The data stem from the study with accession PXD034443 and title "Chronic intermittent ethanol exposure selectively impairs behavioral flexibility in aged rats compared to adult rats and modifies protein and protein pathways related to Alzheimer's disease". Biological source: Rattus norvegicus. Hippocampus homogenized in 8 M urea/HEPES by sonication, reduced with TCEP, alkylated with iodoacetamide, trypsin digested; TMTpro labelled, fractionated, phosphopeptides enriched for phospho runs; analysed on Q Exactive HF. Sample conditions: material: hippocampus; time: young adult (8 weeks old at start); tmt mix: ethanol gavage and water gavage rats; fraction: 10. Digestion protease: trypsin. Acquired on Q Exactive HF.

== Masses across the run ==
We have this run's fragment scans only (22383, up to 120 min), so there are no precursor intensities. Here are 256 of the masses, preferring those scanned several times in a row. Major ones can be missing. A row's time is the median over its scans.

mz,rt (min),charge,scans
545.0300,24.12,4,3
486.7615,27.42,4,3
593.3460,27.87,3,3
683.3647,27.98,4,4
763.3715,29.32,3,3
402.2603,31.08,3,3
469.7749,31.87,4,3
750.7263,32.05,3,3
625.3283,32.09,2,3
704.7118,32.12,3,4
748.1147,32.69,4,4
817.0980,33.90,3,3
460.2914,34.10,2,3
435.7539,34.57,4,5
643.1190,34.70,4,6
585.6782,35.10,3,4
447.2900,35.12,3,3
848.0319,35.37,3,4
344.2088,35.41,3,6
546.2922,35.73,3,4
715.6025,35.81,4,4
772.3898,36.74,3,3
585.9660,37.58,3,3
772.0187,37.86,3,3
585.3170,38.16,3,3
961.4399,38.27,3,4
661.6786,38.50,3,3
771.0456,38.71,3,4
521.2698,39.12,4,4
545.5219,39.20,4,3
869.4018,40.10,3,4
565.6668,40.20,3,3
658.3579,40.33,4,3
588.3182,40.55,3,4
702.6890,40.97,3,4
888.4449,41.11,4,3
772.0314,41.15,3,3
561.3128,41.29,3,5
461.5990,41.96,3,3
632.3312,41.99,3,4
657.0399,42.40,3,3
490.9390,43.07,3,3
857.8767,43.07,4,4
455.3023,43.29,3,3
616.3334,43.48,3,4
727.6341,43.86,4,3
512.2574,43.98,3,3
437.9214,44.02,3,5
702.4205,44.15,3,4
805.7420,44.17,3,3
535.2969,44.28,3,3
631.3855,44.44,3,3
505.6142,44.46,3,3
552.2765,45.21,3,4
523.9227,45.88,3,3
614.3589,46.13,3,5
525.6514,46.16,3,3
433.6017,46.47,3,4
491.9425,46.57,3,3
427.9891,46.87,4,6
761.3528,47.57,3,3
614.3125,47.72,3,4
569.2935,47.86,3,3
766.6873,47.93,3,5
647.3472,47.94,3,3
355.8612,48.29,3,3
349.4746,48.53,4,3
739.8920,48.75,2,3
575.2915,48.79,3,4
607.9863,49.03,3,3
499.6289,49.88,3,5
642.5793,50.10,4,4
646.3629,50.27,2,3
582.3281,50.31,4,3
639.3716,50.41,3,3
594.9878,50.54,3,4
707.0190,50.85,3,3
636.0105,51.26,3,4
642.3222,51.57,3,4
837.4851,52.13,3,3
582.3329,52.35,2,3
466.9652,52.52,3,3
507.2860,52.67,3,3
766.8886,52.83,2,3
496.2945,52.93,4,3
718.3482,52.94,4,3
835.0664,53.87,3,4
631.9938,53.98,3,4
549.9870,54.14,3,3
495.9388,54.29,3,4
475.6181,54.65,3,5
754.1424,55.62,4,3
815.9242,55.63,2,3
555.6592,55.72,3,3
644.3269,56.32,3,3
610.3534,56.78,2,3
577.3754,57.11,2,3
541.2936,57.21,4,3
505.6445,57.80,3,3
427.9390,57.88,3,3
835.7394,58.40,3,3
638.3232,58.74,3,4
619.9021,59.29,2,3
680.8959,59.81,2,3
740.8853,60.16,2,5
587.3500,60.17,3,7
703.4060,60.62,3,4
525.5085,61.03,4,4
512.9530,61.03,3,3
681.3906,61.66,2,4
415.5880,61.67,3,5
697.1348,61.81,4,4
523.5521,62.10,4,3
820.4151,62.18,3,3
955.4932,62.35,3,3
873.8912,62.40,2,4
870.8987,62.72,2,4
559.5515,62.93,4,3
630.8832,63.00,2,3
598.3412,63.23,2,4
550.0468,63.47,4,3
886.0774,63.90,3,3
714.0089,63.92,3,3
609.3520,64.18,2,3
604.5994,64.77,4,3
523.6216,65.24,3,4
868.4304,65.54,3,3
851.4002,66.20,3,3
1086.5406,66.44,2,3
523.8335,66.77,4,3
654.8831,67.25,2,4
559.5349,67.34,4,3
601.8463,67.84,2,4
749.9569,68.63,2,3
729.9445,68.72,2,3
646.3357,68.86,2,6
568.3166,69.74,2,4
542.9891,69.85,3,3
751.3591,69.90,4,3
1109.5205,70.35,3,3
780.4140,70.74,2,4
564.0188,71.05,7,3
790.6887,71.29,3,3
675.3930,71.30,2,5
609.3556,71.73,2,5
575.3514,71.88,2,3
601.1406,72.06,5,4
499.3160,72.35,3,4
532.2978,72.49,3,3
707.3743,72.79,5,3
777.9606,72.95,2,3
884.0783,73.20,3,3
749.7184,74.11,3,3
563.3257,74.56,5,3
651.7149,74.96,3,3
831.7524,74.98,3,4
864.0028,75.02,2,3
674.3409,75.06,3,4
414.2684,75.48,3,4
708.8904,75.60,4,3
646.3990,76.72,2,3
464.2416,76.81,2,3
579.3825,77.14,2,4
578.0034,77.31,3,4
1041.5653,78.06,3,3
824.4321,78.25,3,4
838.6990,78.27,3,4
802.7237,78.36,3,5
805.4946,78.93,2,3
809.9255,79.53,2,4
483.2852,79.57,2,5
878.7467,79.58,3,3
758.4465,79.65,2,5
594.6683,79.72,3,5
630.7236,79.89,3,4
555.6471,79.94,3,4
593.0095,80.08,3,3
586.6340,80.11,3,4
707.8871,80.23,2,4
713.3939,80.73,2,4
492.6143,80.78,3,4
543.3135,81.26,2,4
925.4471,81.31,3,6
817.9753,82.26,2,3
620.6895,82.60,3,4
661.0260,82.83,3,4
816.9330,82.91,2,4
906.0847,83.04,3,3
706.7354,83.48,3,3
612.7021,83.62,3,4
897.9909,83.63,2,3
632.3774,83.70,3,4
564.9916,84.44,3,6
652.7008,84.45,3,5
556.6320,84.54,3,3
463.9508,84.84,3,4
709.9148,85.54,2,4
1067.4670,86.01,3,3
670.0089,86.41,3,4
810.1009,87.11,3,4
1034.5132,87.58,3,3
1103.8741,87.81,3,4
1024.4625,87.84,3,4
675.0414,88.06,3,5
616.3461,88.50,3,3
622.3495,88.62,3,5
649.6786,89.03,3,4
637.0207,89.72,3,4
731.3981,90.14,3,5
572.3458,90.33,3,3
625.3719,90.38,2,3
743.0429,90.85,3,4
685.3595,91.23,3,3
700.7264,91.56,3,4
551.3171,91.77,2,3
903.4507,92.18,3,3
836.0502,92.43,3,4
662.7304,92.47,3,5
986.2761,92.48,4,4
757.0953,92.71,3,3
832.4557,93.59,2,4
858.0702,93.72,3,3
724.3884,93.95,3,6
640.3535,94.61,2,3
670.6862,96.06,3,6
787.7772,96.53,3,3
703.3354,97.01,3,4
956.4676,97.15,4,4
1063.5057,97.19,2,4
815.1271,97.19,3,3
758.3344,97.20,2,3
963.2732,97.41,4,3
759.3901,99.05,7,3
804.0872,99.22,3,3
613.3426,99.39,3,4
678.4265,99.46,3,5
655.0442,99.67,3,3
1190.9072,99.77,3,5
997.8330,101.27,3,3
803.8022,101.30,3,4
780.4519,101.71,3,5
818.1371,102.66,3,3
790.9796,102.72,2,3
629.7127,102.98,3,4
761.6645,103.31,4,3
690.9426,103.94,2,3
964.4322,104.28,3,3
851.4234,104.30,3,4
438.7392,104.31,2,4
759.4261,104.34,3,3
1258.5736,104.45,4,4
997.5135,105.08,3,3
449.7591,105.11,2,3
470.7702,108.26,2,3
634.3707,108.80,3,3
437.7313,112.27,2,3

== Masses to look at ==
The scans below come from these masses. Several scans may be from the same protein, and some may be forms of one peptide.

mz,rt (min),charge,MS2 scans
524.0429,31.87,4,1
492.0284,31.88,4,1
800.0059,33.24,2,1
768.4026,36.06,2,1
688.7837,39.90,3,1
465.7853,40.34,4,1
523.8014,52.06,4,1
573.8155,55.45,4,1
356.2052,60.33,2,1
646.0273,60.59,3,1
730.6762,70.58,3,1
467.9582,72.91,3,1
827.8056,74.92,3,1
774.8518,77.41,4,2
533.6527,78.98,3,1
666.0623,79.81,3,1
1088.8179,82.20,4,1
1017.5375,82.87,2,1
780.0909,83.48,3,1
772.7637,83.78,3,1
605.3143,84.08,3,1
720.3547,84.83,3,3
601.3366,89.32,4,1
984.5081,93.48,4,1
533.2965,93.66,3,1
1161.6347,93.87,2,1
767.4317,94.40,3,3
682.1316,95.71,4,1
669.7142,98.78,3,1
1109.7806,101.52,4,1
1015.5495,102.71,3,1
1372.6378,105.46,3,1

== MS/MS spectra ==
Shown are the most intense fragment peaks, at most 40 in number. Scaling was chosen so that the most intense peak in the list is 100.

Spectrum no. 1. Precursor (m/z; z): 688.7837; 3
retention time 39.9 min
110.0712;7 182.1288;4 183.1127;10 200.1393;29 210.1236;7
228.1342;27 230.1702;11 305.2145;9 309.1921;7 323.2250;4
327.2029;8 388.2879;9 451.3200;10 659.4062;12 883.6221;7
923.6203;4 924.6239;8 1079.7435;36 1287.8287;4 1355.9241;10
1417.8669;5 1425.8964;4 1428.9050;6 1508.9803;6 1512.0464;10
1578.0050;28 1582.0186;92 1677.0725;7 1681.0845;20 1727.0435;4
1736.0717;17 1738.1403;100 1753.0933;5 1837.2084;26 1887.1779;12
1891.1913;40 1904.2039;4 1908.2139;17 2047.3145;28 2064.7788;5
Potential peptides:
1) QVVPEK[TMTpro]PVK[TMTpro]K[TMTpro] (99%)
From: Activated RNA polymerase II transcriptional coactivator p15 (Sub1, Q63396)
Assigned peaks:
200.14: a2
210.12: b2-H2O
228.13: b2
305.21: intact tag
309.19: b3-H2O
327.20: b3
451.32: y1
659.41: internal PEK[TMTpro]
883.62: y2
1079.74: y4
1287.83: internal PEK[TMTpro]PVK[TMTpro]
1512.05: y5
1738.14: y7
1837.21: y8

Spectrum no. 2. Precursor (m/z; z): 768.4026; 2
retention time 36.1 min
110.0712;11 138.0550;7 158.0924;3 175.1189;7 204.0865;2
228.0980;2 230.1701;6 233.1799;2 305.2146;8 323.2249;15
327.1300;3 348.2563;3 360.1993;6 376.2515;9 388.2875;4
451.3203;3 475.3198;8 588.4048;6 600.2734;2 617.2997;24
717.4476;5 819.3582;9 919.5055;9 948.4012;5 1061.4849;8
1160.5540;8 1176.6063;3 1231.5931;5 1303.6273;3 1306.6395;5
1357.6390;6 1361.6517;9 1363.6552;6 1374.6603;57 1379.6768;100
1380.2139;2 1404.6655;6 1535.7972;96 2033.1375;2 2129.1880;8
Potential peptides:
1) [TMTpro]-AVIESDQEQGR (99%)
From: Secernin-1 (Scrn1, Q6AY84)
Assigned peaks:
158.09: y1-NH3
175.12: y1
305.21: intact tag
348.26: a1
360.20: y3
376.25: b1
475.32: b2
588.40: b3
600.27: y5-NH3
617.30: y5
717.45: b4
819.36: y7
919.51: b6
948.40: y8
1061.48: y9
1160.55: y10
1176.61: b8
1535.80: p

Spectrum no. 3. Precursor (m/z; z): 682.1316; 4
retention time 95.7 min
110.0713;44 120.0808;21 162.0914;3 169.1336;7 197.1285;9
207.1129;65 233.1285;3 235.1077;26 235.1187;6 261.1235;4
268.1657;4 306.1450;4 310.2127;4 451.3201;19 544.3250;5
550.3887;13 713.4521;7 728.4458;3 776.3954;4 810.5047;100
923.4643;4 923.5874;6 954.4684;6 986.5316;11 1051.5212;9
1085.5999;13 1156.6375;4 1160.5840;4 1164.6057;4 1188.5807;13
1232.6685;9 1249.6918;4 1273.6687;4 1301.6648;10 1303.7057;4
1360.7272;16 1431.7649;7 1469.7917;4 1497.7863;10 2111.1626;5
Potential peptides:
1) SFAPVLPHLAEEVFQHIPYVK[TMTpro] (90%)
From: Isoleucine--tRNA ligase, mitochondrial (Iars2, A0A0G2K261)
Assigned peaks:
110.07: H immonium
120.08: F immonium
169.13: internal PV-CO
197.13: internal PV
207.11: a2
233.13: internal PY-CO
235.11: b2
235.12: internal PH
261.12: internal PY
268.17: internal APV
306.15: b3
310.21: internal PVL
451.32: y1
544.33: internal PVLPH
550.39: y2
713.45: y3
810.50: y4
923.59: y5
1273.67: b12-H2O
2111.16: y15

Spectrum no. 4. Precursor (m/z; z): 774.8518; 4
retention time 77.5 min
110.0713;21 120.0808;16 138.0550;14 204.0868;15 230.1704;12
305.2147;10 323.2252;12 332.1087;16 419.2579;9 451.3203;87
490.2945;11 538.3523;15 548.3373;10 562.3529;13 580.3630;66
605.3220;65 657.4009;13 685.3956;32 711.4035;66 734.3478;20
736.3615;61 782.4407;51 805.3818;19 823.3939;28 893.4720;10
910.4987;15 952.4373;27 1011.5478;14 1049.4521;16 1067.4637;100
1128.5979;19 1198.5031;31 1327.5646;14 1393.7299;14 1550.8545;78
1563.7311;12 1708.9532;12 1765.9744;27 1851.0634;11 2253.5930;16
Potential peptides:
1) [TMTpro]-NADMSEDMQQDAVDC[Carbamidomethyl]ATQAMEK[TMTpro] (99%)
From: Dynein light chain 2, cytoplasmic (Dynll2, Q78P75)
Assigned peaks:
305.21: intact tag
332.11: internal SED
419.26: b1
451.32: y1
490.29: b2
562.35: y2-H2O
580.36: y2
605.32: b3
711.40: y3
736.36: b4
782.44: y4
805.38: b5-H2O
823.39: b5
893.47: y5-NH3
910.50: y5
952.44: b6
1011.55: y6
1049.45: b7-H2O
1067.46: b7
1198.50: b8

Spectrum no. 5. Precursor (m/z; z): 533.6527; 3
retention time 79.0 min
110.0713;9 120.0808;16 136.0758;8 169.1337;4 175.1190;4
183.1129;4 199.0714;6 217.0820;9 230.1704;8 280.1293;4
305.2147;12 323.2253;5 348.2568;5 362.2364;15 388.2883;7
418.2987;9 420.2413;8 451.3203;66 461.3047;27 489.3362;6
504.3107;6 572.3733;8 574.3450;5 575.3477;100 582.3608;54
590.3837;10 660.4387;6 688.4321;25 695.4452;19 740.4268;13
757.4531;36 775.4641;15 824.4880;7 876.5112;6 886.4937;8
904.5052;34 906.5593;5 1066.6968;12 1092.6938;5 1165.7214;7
Potential peptides:
1) [TMTpro]-GVNISELMK[TMTpro] (99%)
From: Janus kinase and microtubule interacting protein 1 (Jakmip1, A0A8L2Q2V8)
Assigned peaks:
199.07: internal SE-H2O
217.08: internal SE
305.21: intact tag
362.24: b1
451.32: y1
461.30: b2
575.35: b3
582.36: y2
660.44: a4
688.43: b4
695.45: y3
757.45: b5-H2O
775.46: b5
824.49: y4
876.51: a6
886.49: b6-H2O
904.51: b6

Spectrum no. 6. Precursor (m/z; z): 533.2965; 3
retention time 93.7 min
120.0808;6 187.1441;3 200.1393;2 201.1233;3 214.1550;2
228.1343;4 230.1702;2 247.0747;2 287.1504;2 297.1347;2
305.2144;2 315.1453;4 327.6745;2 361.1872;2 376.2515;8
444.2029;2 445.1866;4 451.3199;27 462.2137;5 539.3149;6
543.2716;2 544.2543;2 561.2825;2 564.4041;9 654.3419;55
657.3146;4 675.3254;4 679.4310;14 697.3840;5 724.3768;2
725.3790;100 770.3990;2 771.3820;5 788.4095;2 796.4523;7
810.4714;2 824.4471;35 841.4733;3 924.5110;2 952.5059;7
Potential peptides:
1) QWFVNIMDIK[TMTpro] (99%)
From: Isoleucine--tRNA ligase, mitochondrial (Iars2, A0A0G2K261)
Assigned peaks:
120.08: F immonium
287.15: a2
297.13: b2-H2O
305.21: intact tag
315.15: b2
361.19: internal FVN
444.20: b3-H2O
445.19: b3-NH3
451.32: y1
462.21: b3
543.27: b4-H2O
544.25: b4-NH3
561.28: b4
564.40: y2
657.31: b5-H2O
675.33: b5
679.43: y3
770.40: b6-H2O
771.38: b6-NH3
788.41: b6
810.47: y4

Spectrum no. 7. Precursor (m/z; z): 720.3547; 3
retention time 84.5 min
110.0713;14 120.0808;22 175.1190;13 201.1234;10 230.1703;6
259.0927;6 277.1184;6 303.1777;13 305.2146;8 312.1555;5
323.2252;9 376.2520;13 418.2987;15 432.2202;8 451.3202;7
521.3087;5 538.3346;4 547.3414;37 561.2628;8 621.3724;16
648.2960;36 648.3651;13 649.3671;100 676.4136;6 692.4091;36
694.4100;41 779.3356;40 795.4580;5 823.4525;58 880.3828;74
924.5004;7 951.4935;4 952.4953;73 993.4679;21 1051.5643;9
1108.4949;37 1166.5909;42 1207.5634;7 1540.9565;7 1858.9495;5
Potential peptides:
1) [TMTpro]-IEFEEVDITMSEEQR (99%)
From: SH3 domain binding glutamate-rich protein like 2 (Sh3bgrl2, A0ABK0LV52)
Assigned peaks:
120.08: F immonium
175.12: y1
259.09: internal EE
277.12: internal EF
303.18: y2
305.21: intact tag
418.30: b1
432.22: y3
547.34: b2
561.26: y4
648.30: y5
694.41: b3
779.34: y6
795.46: a4
823.45: b4
880.38: y7
924.50: a5
952.50: b5
993.47: y8
1051.56: b6
1108.49: y9
1166.59: b7
1207.56: y10

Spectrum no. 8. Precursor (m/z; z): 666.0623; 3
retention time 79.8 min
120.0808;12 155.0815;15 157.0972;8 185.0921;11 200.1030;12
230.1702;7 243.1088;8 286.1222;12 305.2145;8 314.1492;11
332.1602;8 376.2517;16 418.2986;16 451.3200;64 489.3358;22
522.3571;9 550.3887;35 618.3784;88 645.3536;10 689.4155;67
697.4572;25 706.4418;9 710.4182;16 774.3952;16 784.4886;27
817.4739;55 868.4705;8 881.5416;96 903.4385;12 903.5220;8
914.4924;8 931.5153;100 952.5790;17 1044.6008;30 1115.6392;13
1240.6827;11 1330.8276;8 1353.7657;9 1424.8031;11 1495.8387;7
Potential peptides:
1) [TMTpro]-LAEAQNIAPSFVK[TMTpro] (99%)
From: ATP-dependent zinc metalloprotease YME1L1 (Yme1l1, Q925S8)
Assigned peaks:
120.08: F immonium
157.10: internal PS-CO
185.09: internal PS
200.10: internal AQ
243.11: internal QN
305.21: intact tag
314.15: internal PSF-H2O
332.16: internal PSF
418.30: b1
451.32: y1
489.34: b2
550.39: y2
618.38: b3
689.42: b4
697.46: y3
784.49: y4
817.47: b5
881.54: y5
903.52: a6
914.49: b6-NH3
931.52: b6
952.58: y6
1044.60: b7
1115.64: b8

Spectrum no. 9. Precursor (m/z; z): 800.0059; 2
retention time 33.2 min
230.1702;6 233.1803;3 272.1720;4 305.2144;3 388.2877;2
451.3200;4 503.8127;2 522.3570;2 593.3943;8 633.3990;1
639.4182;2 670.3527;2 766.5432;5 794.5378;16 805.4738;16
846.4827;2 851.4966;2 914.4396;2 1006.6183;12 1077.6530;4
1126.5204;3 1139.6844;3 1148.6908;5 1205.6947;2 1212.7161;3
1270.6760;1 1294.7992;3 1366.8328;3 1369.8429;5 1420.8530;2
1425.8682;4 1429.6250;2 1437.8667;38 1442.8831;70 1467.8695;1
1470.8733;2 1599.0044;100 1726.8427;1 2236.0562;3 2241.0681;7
Potential peptides:
1) [TMTpro]-GK[TMTpro]PDAAK[TMTpro] (98%)
From: High mobility group protein B1 (Hmgb1, P63159)
Assigned peaks:
305.21: intact tag
451.32: y1
503.81: b4++
522.36: y2
593.39: y3
766.54: a2
794.54: b2
805.47: y5
1006.62: b4
1077.65: b5
1148.69: b6
1599.00: p

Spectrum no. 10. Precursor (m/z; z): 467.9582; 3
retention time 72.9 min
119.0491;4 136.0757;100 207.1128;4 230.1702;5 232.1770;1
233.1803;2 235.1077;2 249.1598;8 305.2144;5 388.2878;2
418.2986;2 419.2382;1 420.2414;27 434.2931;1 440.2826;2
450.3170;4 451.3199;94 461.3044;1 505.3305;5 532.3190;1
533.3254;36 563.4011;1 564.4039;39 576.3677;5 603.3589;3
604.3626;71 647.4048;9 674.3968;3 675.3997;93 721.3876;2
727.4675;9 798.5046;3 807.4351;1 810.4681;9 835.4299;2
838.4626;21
Potential peptides:
1) [TMTpro]-DIAAYIK[TMTpro] (99%)
From: Dynein light chain 2, cytoplasmic (Dynll2, Q78P75)
Assigned peaks:
136.08: Y immonium
207.11: internal AY-CO
235.11: internal AY
305.21: intact tag
420.24: b1
434.29: y1-NH3
451.32: y1
505.33: a2
533.33: b2
564.40: y2
576.37: a3
604.36: b3
647.40: a4
675.40: b4
727.47: y3
798.50: y4
810.47: a5
838.46: b5

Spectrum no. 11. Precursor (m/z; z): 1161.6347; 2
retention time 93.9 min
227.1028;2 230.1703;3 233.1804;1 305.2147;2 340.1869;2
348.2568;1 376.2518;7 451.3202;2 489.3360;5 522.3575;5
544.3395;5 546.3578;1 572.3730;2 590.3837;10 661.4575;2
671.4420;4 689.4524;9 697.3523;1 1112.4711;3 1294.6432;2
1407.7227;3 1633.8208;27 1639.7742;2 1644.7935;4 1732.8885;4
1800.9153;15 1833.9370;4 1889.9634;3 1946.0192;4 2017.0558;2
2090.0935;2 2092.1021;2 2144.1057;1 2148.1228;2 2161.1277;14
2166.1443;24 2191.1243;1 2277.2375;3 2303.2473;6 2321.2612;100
Potential peptides:
1) [TMTpro]-ALTVPELTQQMFDAK[TMTpro] and a sodium ion in place of a proton (+21.982 Da), position not fixed by the fragments (90%)
From: Tubulin beta-4B chain (Tubb4b, Q6P9T8) (or a close relative)
Assigned peaks:
305.21: intact tag
340.19: internal PEL
348.26: a1
376.25: b1
451.32: y1
489.34: b2
522.36: y2
572.37: b3-H2O
590.38: b3
661.46: a4
671.44: b4-H2O
689.45: b4
697.35: internal PELTQQ
1294.64: y8
1407.72: y9
1633.82: y11
1732.89: y12
1800.92: b13
1833.94: y13

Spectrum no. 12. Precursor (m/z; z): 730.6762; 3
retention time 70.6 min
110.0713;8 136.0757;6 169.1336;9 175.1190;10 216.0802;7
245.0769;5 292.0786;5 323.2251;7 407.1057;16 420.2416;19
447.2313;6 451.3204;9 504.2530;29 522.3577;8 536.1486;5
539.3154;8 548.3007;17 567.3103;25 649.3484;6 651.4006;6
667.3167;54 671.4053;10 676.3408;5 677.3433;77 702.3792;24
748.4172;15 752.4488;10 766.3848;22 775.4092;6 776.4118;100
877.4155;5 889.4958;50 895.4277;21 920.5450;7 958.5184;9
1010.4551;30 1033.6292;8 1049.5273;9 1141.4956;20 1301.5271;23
Potential peptides:
1) [TMTpro]-AGDEVIC[Carbamidomethyl]MDEVYGGTNR (99%)
From: Cystathionine gamma-lyase (Cth, P18757)
Assigned peaks:
136.08: Y immonium
175.12: y1
245.08: internal DE
292.08: internal C[Carbamidomethyl]M
407.11: internal C[Carbamidomethyl]MD
447.23: y4
504.25: y5
536.15: internal C[Carbamidomethyl]MDE
548.30: b3
649.35: a4
667.32: y6
677.34: b4
748.42: a5
766.38: y7
776.41: b5
877.42: y8-H2O
889.50: b6
895.43: y8
1010.46: y9
1049.53: b7
1141.50: y10
1301.53: y11

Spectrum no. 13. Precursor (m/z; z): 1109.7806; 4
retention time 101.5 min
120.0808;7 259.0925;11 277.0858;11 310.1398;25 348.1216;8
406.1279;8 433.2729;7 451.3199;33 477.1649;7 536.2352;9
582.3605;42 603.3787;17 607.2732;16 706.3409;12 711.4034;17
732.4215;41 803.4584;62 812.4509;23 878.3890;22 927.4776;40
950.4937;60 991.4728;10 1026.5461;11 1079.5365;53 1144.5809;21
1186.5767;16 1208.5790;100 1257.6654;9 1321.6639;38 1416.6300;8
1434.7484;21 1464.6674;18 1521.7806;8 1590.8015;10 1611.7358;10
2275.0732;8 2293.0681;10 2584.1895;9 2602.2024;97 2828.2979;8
Potential peptides:
1) [TMTpro]-QGLEAM[Oxidation]EEILSSPEPPDPAEVGDLFYDC[Carbamidomethyl]VDTEMK[TMTpro] (99%)
From: Secernin-1 (Scrn1, Q6AY84)
Assigned peaks:
120.08: F immonium
259.09: internal EE
277.09: internal M[Oxidation]E
310.14: internal PPD
348.12: internal EAM[Oxidation]
406.13: internal M[Oxidation]EE
433.27: b1
451.32: y1
477.16: internal EAM[Oxidation]E
536.24: internal PEPPD
582.36: y2
603.38: b3
607.27: internal PPDPAE
711.40: y3
732.42: b4
803.46: b5
812.45: y4
927.48: y5
950.49: b6
1026.55: y6
1079.54: b7
1144.58: b8-CH4SO
1186.58: y7
1208.58: b8
1257.67: b9-CH4SO
1321.66: b9
1434.75: b10
1464.67: y9
1521.78: b11
1590.80: b12-H2O
1611.74: y10
2275.07: y17-H2O
2293.07: y17
2584.19: y20-H2O
2602.20: y20
2828.30: y22

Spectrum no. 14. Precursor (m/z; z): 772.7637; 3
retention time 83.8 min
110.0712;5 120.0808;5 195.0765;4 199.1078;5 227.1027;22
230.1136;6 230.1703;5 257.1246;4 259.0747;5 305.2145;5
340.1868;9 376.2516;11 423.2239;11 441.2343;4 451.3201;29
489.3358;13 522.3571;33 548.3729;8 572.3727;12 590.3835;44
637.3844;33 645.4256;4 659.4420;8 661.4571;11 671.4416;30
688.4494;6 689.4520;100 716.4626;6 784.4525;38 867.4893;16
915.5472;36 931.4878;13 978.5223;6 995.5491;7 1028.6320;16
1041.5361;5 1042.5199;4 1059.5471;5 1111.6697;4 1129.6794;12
Compared with scan 11, this peptide measures about 5.99 Da lighter. Shared peaks include scan 11's b1, b2, b3, b4, y1 and y2.
Potential peptides:
1) [TMTpro]-ALTVPELTQQM[Oxidation]FDAK[TMTpro] (99%)
From: Tubulin beta-4B chain (Tubb4b, Q6P9T8) (or a close relative)
Assigned peaks:
120.08: F immonium
199.11: internal PE-CO
227.10: internal PE
230.11: internal TQ
257.12: internal QQ
305.21: intact tag
340.19: internal PEL
376.25: b1
441.23: internal PELT
451.32: y1
489.34: b2
522.36: y2
572.37: b3-H2O
590.38: b3
637.38: y3
661.46: a4
671.44: b4-H2O
689.45: b4
784.45: y4
867.49: y5-CH4SO
915.55: b6
931.49: y5
995.55: y6-CH4SO
1028.63: b7
1041.54: y6-H2O
1042.52: y6-NH3
1059.55: y6
1111.67: b8-H2O
1129.68: b8

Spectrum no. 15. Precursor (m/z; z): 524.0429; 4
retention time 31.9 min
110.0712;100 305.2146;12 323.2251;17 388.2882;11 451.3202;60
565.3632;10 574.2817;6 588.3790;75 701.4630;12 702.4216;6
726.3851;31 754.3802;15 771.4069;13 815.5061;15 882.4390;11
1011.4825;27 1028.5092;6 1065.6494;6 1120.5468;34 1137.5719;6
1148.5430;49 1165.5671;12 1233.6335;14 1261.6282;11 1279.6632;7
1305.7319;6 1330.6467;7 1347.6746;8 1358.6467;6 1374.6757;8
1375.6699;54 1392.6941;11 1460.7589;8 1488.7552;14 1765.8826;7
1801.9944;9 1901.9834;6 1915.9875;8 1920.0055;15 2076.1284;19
Potential peptides:
1) [TMTpro]-QGSGHQEHINIHK[TMTpro] (99%)
From: Src substrate cortactin (Cttn, Q66HL2)
Assigned peaks:
110.07: H immonium
305.21: intact tag
451.32: y1
574.28: b8-H2O++
588.38: y2
701.46: y3
754.38: b5-NH3
771.41: b5
815.51: y4
882.44: b6-NH3
1011.48: b7-NH3
1028.51: b7
1065.65: y6
1137.57: a8
1148.54: b8-NH3
1165.57: b8
1261.63: b9-NH3
1305.73: y8-NH3
1374.68: b10-H2O
1375.67: b10-NH3
1392.69: b10
1488.76: b11-NH3

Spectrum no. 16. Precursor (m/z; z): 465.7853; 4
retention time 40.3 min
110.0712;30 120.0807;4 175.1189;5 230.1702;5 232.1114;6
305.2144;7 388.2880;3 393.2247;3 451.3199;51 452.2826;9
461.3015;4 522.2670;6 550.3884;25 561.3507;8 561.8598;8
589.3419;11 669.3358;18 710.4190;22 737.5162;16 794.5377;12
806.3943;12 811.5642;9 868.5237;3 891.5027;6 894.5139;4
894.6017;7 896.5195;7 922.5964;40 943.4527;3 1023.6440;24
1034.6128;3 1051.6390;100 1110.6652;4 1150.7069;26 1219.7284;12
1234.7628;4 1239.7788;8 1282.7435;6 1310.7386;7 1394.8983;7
Potential peptides:
1) [TMTpro]-K[TMTpro]GQEVC[Carbamidomethyl]VK[TMTpro] (99%)
From: Eukaryotic translation initiation factor 5B (Eif5b, B2GUV7)
Assigned peaks:
305.21: intact tag
451.32: y1
550.39: y2
710.42: y3
737.52: b1
794.54: b2
894.60: a3
922.60: b3
1023.64: a4
1034.61: b4-NH3
1051.64: b4
1150.71: b5
1282.74: a6
1310.74: b6

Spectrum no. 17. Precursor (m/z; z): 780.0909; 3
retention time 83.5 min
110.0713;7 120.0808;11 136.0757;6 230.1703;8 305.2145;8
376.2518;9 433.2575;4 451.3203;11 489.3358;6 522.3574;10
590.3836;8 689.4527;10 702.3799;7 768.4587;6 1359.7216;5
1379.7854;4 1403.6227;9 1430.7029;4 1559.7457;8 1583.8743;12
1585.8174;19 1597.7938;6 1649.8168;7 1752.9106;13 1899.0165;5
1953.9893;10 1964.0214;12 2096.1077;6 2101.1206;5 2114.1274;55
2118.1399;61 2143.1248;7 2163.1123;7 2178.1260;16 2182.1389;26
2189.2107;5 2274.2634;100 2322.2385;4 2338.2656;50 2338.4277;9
Potential peptides:
1) [TMTpro]-ALTVPELTQQM[Oxidation]FDAK[TMTpro], carrying a sodium ion in place of a proton (+21.982 Da) at an undetermined site (40%)
From: Tubulin beta-4B chain (Tubb4b, Q6P9T8) (or a close relative), if the peptide is right
Assigned peaks:
120.08: F immonium
305.21: intact tag
376.25: b1
451.32: y1
489.34: b2
522.36: y2
590.38: b3
689.45: b4
1359.72: y9-CH4SO
1585.82: y11-CH4SO
1649.82: y11
1752.91: b13-CH4SO
1899.02: y14-CH4SO
2338.27: p

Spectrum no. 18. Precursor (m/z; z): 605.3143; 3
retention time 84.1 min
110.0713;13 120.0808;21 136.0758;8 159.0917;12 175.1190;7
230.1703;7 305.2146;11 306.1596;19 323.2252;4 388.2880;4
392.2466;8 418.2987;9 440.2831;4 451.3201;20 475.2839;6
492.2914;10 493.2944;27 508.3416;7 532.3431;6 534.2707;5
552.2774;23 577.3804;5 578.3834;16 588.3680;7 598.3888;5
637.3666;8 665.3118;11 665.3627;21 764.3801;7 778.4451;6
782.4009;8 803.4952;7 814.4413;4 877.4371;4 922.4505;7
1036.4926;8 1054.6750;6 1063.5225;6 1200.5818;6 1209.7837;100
Potential peptides:
1) [TMTpro]-SC[Carbamidomethyl]ILNGTVMLDMR (99%)
From: Anion exchange protein (Slc4a7, A0A0K0WYI6)
Assigned peaks:
175.12: y1
305.21: intact tag
306.16: y2
392.25: b1
534.27: y4
552.28: b2
637.37: a3
665.31: y5
665.36: b3
764.38: y6
778.45: b4
922.45: y8
1036.49: y9

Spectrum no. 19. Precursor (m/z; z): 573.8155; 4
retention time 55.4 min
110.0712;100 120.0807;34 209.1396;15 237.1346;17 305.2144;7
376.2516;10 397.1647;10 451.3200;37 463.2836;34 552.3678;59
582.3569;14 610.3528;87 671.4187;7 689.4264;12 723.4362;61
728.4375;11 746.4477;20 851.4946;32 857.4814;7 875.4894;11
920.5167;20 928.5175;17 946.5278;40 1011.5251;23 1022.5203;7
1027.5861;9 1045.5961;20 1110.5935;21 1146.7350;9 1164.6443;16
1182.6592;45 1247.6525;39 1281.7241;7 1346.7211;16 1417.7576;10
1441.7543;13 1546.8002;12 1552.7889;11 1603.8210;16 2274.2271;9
Potential peptides:
1) [TMTpro]-ASFLQC[Carbamidomethyl]VHVAEGHTK[TMTpro] (99%)
From: Kinesin-like protein KIF21A (Kif21a, D3ZCG2)
Assigned peaks:
110.07: H immonium
120.08: F immonium
209.14: internal VH-CO
237.13: internal VH
305.21: intact tag
376.25: b1
397.16: internal C[Carbamidomethyl]VH
451.32: y1
463.28: b2
552.37: y2
582.36: a3
610.35: b3
671.42: y3-H2O
689.43: y3
723.44: b4
728.44: y4-H2O
746.45: y4
851.49: b5
857.48: y5-H2O
875.49: y5
928.52: y6-H2O
946.53: y6
1011.53: b6
1027.59: y7-H2O
1045.60: y7
1110.59: b7
1164.64: y8-H2O
1182.66: y8
1247.65: b8
1281.72: y9
1346.72: b9
1417.76: b10
1441.75: y10
1546.80: b11
1552.79: y11-NH3
1603.82: b12

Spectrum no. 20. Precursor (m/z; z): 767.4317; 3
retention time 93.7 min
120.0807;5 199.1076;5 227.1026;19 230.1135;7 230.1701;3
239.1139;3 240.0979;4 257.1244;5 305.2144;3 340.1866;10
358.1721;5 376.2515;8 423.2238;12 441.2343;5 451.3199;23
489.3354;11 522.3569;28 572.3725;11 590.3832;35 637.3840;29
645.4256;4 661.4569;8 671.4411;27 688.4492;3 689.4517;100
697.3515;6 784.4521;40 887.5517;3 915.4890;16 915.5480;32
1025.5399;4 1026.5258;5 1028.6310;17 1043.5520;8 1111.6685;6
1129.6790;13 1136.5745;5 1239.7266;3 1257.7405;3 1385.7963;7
Relative to scan 14, this peptide measures about 16.00 Da lighter. Recurring here: scan 14's b4, b6, b7, b8, y1, y2, y3 and y4. Shifted by that mass: that scan's y5 to 915.49, y6 to 1043.55.
Potential peptides:
1) [TMTpro]-ALTVPELTQQMFDAK[TMTpro] (99%)
From: Tubulin beta-4B chain (Tubb4b, Q6P9T8) (or a close relative)
Assigned peaks:
120.08: F immonium
199.11: internal PE-CO
227.10: internal PE
230.11: internal TQ
257.12: internal QQ
305.21: intact tag
340.19: internal PEL
358.17: internal TQQ
376.25: b1
441.23: internal PELT
451.32: y1
489.34: b2
522.36: y2
572.37: b3-H2O
590.38: b3
637.38: y3
661.46: a4
671.44: b4-H2O
689.45: b4
697.35: internal PELTQQ
784.45: y4
887.55: a6
915.49: y5
915.55: b6
1025.54: y6-H2O
1026.53: y6-NH3
1028.63: b7
1043.55: y6
1111.67: b8-H2O
1129.68: b8
1239.73: b9-H2O
1257.74: b9
1385.80: b10

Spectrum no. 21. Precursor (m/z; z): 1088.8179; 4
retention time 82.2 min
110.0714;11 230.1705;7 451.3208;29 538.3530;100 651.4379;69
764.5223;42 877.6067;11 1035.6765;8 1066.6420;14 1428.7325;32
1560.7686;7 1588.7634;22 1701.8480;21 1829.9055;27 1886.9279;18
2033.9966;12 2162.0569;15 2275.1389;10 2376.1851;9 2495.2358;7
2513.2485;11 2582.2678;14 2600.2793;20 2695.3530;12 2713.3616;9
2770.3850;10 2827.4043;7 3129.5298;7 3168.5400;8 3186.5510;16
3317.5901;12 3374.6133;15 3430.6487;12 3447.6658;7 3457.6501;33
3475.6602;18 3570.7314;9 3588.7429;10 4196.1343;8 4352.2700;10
Potential peptides:
1) [TMTpro]-K[TMTpro]EAESC[Carbamidomethyl]DC[Carbamidomethyl]LQGFQLTHSLGGGTGSGMGTLLISK[TMTpro] (99%)
From: Tubulin beta-4B chain (Tubb4b, Q6P9T8) (or a close relative)
Assigned peaks:
110.07: H immonium
451.32: y1
538.35: y2
651.44: y3
764.52: y4
877.61: y5
1035.68: y7
1066.64: b4
1428.73: b7
1560.77: a8
1588.76: b8
1701.85: b9
1829.91: b10
1886.93: b11
2034.00: b12
2162.06: b13
2275.14: b14
2376.19: b15
2495.24: b16-H2O
2513.25: b16
2582.27: b17-H2O
2600.28: b17
2695.35: b18-H2O
2713.36: b18
2770.39: b19
2827.40: b20
3129.53: b24
3168.54: b25-H2O
3186.55: b25
3317.59: b26
3374.61: b27
3447.67: a28
3457.65: b28-H2O
3475.66: b28
3570.73: b29-H2O
3588.74: b29
4352.27: p

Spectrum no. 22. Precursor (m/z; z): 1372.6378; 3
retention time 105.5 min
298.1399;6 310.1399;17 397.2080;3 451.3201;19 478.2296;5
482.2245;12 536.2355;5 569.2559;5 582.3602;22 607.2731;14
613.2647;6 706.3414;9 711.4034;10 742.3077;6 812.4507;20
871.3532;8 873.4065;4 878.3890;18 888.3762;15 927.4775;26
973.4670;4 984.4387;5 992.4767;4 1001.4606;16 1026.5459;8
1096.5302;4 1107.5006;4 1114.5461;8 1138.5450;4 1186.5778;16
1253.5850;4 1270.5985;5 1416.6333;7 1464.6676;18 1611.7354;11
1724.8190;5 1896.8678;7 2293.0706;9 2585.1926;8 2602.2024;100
Relative to scan 13, the neutral mass is about 320.20 Da lighter. Recurring here: that scan's y3, y4, y5, y6, y7, y9, y17 and y20. Shifted by that mass: that scan's b8 to 888.38, b9 to 1001.46, b10 to 1114.55.
Potential peptides:
1) QGLEAMEEILSSPEPPDPAEVGDLFYDC[Carbamidomethyl]VDTEMK[TMTpro] (90%)
From: Secernin-1 (Scrn1, Q6AY84)
Assigned peaks:
298.14: internal PAE
310.14: internal PPD
397.21: internal PAEV
451.32: y1
478.23: internal PPDPA
482.22: b5-NH3
536.24: internal PEPPD
569.26: internal PAEVGD
582.36: y2
607.27: internal PPDPAE
613.26: b6-NH3
711.40: y3
742.31: b7-NH3
812.45: y4
871.35: b8-NH3
888.38: b8
927.48: y5
973.47: a9
984.44: b9-NH3
1001.46: b9
1026.55: y6
1096.53: b10-H2O
1114.55: b10
1186.58: y7
1270.60: b12-H2O
1464.67: y9
1724.82: y11
1896.87: y13
2293.07: y17
2585.19: y20-NH3
2602.20: y20

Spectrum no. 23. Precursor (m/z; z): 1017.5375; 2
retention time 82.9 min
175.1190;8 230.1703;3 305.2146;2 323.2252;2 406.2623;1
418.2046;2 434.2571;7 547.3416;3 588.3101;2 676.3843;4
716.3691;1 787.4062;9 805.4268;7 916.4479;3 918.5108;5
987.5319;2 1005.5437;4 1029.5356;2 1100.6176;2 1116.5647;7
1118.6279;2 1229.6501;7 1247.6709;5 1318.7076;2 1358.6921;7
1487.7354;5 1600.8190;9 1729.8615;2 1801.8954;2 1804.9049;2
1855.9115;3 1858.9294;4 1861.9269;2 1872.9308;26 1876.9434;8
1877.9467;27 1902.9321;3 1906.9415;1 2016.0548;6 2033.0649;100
Potential peptides:
1) [TMTpro]-ELEELSLEAQGIGADR (99%)
From: Eukaryotic translation initiation factor 5B (Eif5b, B2GUV7)
Assigned peaks:
175.12: y1
305.21: intact tag
406.26: a1
418.20: y4
434.26: b1
547.34: b2
588.31: y6
676.38: b3
716.37: y7
787.41: y8
805.43: b4
916.45: y9
918.51: b5
987.53: b6-H2O
1005.54: b6
1029.54: y10
1100.62: b7-H2O
1116.56: y11
1118.63: b7
1229.65: y12
1247.67: b8
1318.71: b9
1358.69: y13
1487.74: y14
1600.82: y15

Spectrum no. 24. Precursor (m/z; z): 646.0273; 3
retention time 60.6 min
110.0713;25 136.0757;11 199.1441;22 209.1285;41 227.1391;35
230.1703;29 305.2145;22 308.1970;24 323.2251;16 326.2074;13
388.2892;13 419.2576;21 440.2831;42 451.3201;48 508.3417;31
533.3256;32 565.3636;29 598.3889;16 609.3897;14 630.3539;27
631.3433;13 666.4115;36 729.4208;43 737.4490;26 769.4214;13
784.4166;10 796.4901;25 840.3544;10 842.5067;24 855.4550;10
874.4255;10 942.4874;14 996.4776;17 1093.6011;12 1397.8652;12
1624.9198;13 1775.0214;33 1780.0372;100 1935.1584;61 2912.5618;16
Potential peptides:
1) [TMTpro]-YTAGSASPTPTFK[TMTpro] (99%)
From: Bridge-like lipid transfer protein family member 1 (Bltp1, F1LVK0)
Assigned peaks:
136.08: Y immonium
305.21: intact tag
440.28: a1
451.32: y1
598.39: y2
784.42: b5
796.49: y4
855.46: b6
942.49: b7

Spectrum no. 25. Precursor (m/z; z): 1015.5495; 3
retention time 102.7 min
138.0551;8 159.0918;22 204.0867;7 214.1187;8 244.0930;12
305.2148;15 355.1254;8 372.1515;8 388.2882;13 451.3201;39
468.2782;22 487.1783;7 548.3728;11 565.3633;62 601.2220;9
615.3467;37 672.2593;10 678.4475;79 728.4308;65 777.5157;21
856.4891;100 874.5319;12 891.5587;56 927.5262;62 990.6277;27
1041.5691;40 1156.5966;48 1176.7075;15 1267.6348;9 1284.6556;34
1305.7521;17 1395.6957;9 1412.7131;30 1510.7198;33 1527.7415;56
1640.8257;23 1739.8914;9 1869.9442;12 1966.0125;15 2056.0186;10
Potential peptides:
1) [TMTpro]-YFLQANDQQDLVEWVNVLNK[TMTpro] (99%)
From: Pleckstrin homology domain containing A1 (Plekha1, A0A8I5ZUX8)
Assigned peaks:
159.09: W immonium
214.12: internal VN
244.09: internal DQ
305.21: intact tag
372.15: internal DQQ
451.32: y1
468.28: b1
487.18: internal DQQD
565.36: y2
615.35: b2
678.45: y3
728.43: b3
777.52: y4
856.49: b4
874.53: y5-NH3
891.56: y5
927.53: b5
990.63: y6
1041.57: b6
1156.60: b7
1176.71: y7
1267.63: b8-NH3
1284.66: b8
1305.75: y8
1395.70: b9-NH3
1412.71: b9
1510.72: b10-NH3
1527.74: b10
1640.83: b11
1739.89: b12

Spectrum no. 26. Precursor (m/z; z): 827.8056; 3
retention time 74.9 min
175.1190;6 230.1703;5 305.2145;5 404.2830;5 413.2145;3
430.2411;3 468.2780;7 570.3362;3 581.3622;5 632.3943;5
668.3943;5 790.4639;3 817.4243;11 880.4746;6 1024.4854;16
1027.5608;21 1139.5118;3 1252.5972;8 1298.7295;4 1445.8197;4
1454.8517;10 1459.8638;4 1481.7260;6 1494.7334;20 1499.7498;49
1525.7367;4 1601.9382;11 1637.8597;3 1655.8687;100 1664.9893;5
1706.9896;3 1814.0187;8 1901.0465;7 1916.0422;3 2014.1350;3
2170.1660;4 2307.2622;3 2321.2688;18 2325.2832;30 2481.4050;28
Potential peptides:
1) [TMTpro]-YISPDAAK[TMTpro]PIPITEAMR (99%)
From: A-kinase anchor protein 10, mitochondrial (Akap10, A0A8I6ABZ8)
Assigned peaks:
175.12: y1
305.21: intact tag
468.28: b1
581.36: b2
668.39: b3
817.42: y7
880.47: b5
1027.56: y9
1454.85: b8
1459.86: y10
1601.94: y12
1664.99: b10
1814.02: y14
1901.05: y15
2014.14: y16
2481.41: p
Probably mixed in: [TMTpro]-VLDASWYSPGTR [z=2] - y4 430.24, b3 632.39, b5 790.46, y9 1024.49, y10 1139.51, y11 1252.60

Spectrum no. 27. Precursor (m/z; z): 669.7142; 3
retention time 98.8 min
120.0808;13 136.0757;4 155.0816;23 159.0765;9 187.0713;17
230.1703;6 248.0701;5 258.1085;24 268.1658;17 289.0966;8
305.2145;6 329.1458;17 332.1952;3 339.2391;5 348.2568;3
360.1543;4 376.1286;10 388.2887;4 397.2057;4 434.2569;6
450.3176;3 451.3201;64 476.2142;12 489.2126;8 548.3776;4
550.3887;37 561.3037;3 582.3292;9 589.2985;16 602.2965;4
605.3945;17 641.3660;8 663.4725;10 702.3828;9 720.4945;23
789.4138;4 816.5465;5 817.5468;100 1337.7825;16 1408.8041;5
Potential peptides:
1) DAAAFLLSC[Carbamidomethyl]QIPGLVK[TMTpro] (99%)
From: Clustered mitochondria protein homolog (Cluh, A0A0U1RRV5)
Assigned peaks:
120.08: F immonium
155.08: internal PG
159.08: a2
187.07: b2
248.07: internal SC[Carbamidomethyl]
258.11: b3
268.17: internal IPG
289.10: internal C[Carbamidomethyl]Q
305.21: intact tag
329.15: b4
332.20: internal AFL
376.13: internal SC[Carbamidomethyl]Q
451.32: y1
476.21: b5
489.21: internal LSC[Carbamidomethyl]Q
550.39: y2
561.30: a6
589.30: b6
663.47: y3
702.38: b7
720.49: y4
789.41: b8
817.55: y5

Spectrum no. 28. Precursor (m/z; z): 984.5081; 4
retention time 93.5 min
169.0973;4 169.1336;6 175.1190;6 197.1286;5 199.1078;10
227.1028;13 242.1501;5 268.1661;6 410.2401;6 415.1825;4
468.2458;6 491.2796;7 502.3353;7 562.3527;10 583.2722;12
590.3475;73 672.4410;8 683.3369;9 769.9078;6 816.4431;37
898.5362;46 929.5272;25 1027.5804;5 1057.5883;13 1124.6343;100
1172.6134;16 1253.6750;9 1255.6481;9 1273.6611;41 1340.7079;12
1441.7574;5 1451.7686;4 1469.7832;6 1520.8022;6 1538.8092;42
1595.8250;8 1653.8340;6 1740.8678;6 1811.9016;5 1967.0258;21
Potential peptides:
1) [TMTpro]-EGVPELQDTPVASSPALQASDPTSEPEPEAVLTLR (99%)
From: NAC alpha domain containing (Nacad, A0ABK0L8A8)
Assigned peaks:
169.10: internal PA
169.13: internal VP-CO
175.12: y1
197.13: internal VP
199.11: internal TP
227.10: internal PE
242.15: internal LQ
268.17: internal PVA
410.24: internal PALQ
415.18: internal PTSE
468.25: internal PELQ
491.28: b2
502.34: y4
562.35: a3
583.27: internal PELQD
590.35: b3
672.44: y6
769.91: y14++
816.44: b5
898.54: y8
929.53: b6
1027.58: y9
1057.59: b7
1124.63: y10
1172.61: b8
1253.68: y11
1255.65: b9-H2O
1273.66: b9
1340.71: y12
1441.76: y13
1451.77: b11-H2O
1469.78: b11
1520.80: y14-H2O
1538.81: y14
1653.83: y15
1740.87: y16

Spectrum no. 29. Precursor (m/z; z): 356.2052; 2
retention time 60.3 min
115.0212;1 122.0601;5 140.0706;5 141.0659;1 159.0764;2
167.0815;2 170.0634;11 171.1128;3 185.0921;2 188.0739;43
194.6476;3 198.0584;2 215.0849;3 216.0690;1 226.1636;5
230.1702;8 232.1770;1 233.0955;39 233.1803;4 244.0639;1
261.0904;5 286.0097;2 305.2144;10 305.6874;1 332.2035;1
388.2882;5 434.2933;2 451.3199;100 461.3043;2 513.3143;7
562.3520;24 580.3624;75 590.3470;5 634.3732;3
Potential peptides: no reliable match

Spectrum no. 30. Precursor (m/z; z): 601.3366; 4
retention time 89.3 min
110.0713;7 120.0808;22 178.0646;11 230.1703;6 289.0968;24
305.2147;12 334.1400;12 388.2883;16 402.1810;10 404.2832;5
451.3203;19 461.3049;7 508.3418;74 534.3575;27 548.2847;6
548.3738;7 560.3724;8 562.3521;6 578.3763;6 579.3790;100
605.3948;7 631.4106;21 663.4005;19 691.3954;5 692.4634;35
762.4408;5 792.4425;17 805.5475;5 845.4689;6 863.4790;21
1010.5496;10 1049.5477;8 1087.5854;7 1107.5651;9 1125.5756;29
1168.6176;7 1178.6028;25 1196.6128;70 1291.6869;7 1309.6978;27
Potential peptides:
1) TK[TMTpro]EEAFDAIC[Carbamidomethyl]QLIAGK[TMTpro] (99%)
From: Tubulin polymerization-promoting protein family member 3 (Tppp3, Q5PPN5)
Assigned peaks:
120.08: F immonium
289.10: internal C[Carbamidomethyl]Q
305.21: intact tag
334.14: internal AFD
402.18: internal IC[Carbamidomethyl]Q
451.32: y1
508.34: y2
534.36: b2
562.35: y3-NH3
579.38: y3
663.40: b3
691.40: internal K[TMTpro]EE
692.46: y4
792.44: b4
805.55: y5
845.47: b5-H2O
863.48: b5
1010.55: b6
1107.57: b7-H2O
1125.58: b7
1168.62: a8
1178.60: b8-H2O
1196.61: b8
1291.69: b9-H2O
1309.70: b9

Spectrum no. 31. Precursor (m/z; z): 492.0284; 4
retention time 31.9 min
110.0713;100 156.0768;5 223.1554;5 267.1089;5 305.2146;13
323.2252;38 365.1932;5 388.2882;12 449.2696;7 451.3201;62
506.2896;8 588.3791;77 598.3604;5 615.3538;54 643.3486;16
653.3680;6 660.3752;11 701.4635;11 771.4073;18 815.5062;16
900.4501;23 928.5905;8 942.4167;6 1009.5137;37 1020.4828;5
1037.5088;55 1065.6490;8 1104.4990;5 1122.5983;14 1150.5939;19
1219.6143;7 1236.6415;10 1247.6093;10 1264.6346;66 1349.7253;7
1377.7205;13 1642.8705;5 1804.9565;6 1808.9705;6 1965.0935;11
Relative to scan 15, the neutral mass is about 128.06 Da lighter. Recurring here: scan 15's y1, y2, y3, y4 and y6. Shifted by that mass: that scan's b5 to 643.35 (b4 here), b7 to 900.45 (b6 here), b8 to 1037.51 (b7 here), b10 to 1264.63 (b9 here).
Potential peptides:
1) [TMTpro]-GSGHQEHINIHK[TMTpro] (99%)
From: Src substrate cortactin (Cttn, Q66HL2)
Assigned peaks:
110.07: H immonium
267.11: internal EH
305.21: intact tag
365.19: internal HIN
449.27: b2
451.32: y1
506.29: b3
588.38: y2
615.35: a4
643.35: b4
653.37: y8-NH3++
701.46: y3
771.41: b5
815.51: y4
900.45: b6
928.59: y5
1009.51: a7
1020.48: b7-NH3
1037.51: b7
1065.65: y6
1122.60: a8
1150.59: b8
1236.64: a9
1247.61: b9-NH3
1264.63: b9
1349.73: a10
1377.72: b10
1965.09: p

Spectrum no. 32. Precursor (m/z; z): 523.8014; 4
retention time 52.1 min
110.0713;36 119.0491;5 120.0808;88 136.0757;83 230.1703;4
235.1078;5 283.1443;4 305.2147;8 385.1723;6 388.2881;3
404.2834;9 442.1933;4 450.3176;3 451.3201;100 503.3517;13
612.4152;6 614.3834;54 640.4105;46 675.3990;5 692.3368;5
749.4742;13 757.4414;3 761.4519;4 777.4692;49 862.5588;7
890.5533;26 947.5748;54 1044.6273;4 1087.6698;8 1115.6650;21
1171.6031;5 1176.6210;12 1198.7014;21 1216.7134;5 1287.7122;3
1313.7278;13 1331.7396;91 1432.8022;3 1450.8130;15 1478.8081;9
Potential peptides:
1) [TMTpro]-VVHHLGPATDFYK[TMTpro] (99%)
From: SEC24 homolog B, COPII coat complex component (Sec24b, A0ABK0LR69)
Assigned peaks:
110.07: H immonium
120.08: F immonium
136.08: Y immonium
305.21: intact tag
385.17: internal PATD
404.28: b1
451.32: y1
503.35: b2
612.42: a3
614.38: y2
640.41: b3
749.47: a4
761.45: y3
777.47: b4
862.56: a5
890.55: b5
947.57: b6
1044.63: b7
1087.67: a8
1115.67: b8
1198.70: b9-H2O
1216.71: b9
1313.73: b10-H2O
1331.74: b10
1450.81: a11
1478.81: b11

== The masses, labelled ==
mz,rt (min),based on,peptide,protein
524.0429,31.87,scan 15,[TMTpro]-QGSGHQEHINIHK[TMTpro],Cttn
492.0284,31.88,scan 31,[TMTpro]-GSGHQEHINIHK[TMTpro],Cttn
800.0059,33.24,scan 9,[TMTpro]-GK[TMTpro]PDAAK[TMTpro],Hmgb1
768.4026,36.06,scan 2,[TMTpro]-AVIESDQEQGR,Scrn1
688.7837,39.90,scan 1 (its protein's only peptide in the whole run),QVVPEK[TMTpro]PVK[TMTpro]K[TMTpro],Sub1 (rests on one peptide)
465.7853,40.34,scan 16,[TMTpro]-K[TMTpro]GQEVC[Carbamidomethyl]VK[TMTpro],Eif5b
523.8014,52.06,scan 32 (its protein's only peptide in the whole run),[TMTpro]-VVHHLGPATDFYK[TMTpro],Sec24b (rests on one peptide)
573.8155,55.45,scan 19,[TMTpro]-ASFLQC[Carbamidomethyl]VHVAEGHTK[TMTpro],Kif21a
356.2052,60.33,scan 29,unlabelled,-
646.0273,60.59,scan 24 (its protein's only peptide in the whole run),[TMTpro]-YTAGSASPTPTFK[TMTpro],Bltp1 (rests on one peptide)
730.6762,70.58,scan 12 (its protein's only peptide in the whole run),[TMTpro]-AGDEVIC[Carbamidomethyl]MDEVYGGTNR,Cth (rests on one peptide)
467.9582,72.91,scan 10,[TMTpro]-DIAAYIK[TMTpro],Dynll2
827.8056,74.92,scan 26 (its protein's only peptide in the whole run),[TMTpro]-YISPDAAK[TMTpro]PIPITEAMR,Akap10 (rests on one peptide)
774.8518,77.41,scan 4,[TMTpro]-NADMSEDMQQDAVDC[Carbamidomethyl]ATQAMEK[TMTpro],Dynll2
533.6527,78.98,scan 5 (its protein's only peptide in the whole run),[TMTpro]-GVNISELMK[TMTpro],Jakmip1 (rests on one peptide)
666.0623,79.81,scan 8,[TMTpro]-LAEAQNIAPSFVK[TMTpro],Yme1l1
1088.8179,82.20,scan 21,[TMTpro]-K[TMTpro]EAESC[Carbamidomethyl]DC[Carbamidomethyl]LQGFQLTHSLGGGTGSGMGTLLISK[TMTpro],Tubb4b (or a close relative)
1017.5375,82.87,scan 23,[TMTpro]-ELEELSLEAQGIGADR,Eif5b
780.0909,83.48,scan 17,[TMTpro]-ALTVPELTQQM[Oxidation]FDAK[TMTpro] with a sodium ion in place of a proton (+21.982 Da); the site is not settled (only a guess),"Tubb4b (or a close relative), if the peptide is right"
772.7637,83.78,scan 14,[TMTpro]-ALTVPELTQQM[Oxidation]FDAK[TMTpro],Tubb4b (or a close relative)
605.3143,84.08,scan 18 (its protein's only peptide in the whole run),[TMTpro]-SC[Carbamidomethyl]ILNGTVMLDMR,Slc4a7 (rests on one peptide)
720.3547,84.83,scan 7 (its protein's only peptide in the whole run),[TMTpro]-IEFEEVDITMSEEQR,Sh3bgrl2 (rests on one peptide)
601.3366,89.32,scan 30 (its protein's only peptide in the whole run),TK[TMTpro]EEAFDAIC[Carbamidomethyl]QLIAGK[TMTpro],Tppp3 (rests on one peptide)
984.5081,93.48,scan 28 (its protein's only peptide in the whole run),[TMTpro]-EGVPELQDTPVASSPALQASDPTSEPEPEAVLTLR,Nacad (rests on one peptide)
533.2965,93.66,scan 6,QWFVNIMDIK[TMTpro],Iars2
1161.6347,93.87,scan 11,[TMTpro]-ALTVPELTQQMFDAK[TMTpro] + a sodium ion in place of a proton (+21.982 Da) (site open),Tubb4b (or a close relative)
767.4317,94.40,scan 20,[TMTpro]-ALTVPELTQQMFDAK[TMTpro],Tubb4b (or a close relative)
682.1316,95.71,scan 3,SFAPVLPHLAEEVFQHIPYVK[TMTpro],Iars2
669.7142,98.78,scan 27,DAAAFLLSC[Carbamidomethyl]QIPGLVK[TMTpro],Cluh
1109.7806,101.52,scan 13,[TMTpro]-QGLEAM[Oxidation]EEILSSPEPPDPAEVGDLFYDC[Carbamidomethyl]VDTEMK[TMTpro],Scrn1
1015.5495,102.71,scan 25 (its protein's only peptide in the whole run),[TMTpro]-YFLQANDQQDLVEWVNVLNK[TMTpro],Plekha1 (rests on one peptide)
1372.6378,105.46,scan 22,QGLEAMEEILSSPEPPDPAEVGDLFYDC[Carbamidomethyl]VDTEMK[TMTpro],Scrn1

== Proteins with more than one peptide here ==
- Scans 2, 13 and 22: 2 peptides of Secernin-1 (Scrn1, Q6AY84). These scans cover residues 356-366 and 378-411 of its 414 residues.
- Scans 3 and 6: 2 peptides of Isoleucine--tRNA ligase, mitochondrial (Iars2, A0A0G2K261). These scans cover residues 480-489 and 833-853 of its 986 residues.
- Scans 4 and 10: 2 peptides of Dynein light chain 2, cytoplasmic (Dynll2, Q78P75). These scans cover residues 10-31 and 37-43 of its 89 residues.
- Scans 11, 14, 20 and 21: 2 peptides of Tubulin beta-4B chain (Tubb4b, Q6P9T8). These scans cover residues 122-154 and 283-297 of its 445 residues. Each could also come from a close relative. Scan 17 may belong here too.
- Scans 15 and 31: 2 peptides of Src substrate cortactin (Cttn, Q66HL2). These scans cover residues 45-57 of its 509 residues.
- Scans 16 and 23: 2 peptides of Eukaryotic translation initiation factor 5B (Eif5b, B2GUV7). These scans cover residues 61-76 and 1149-1156 of its 1216 residues.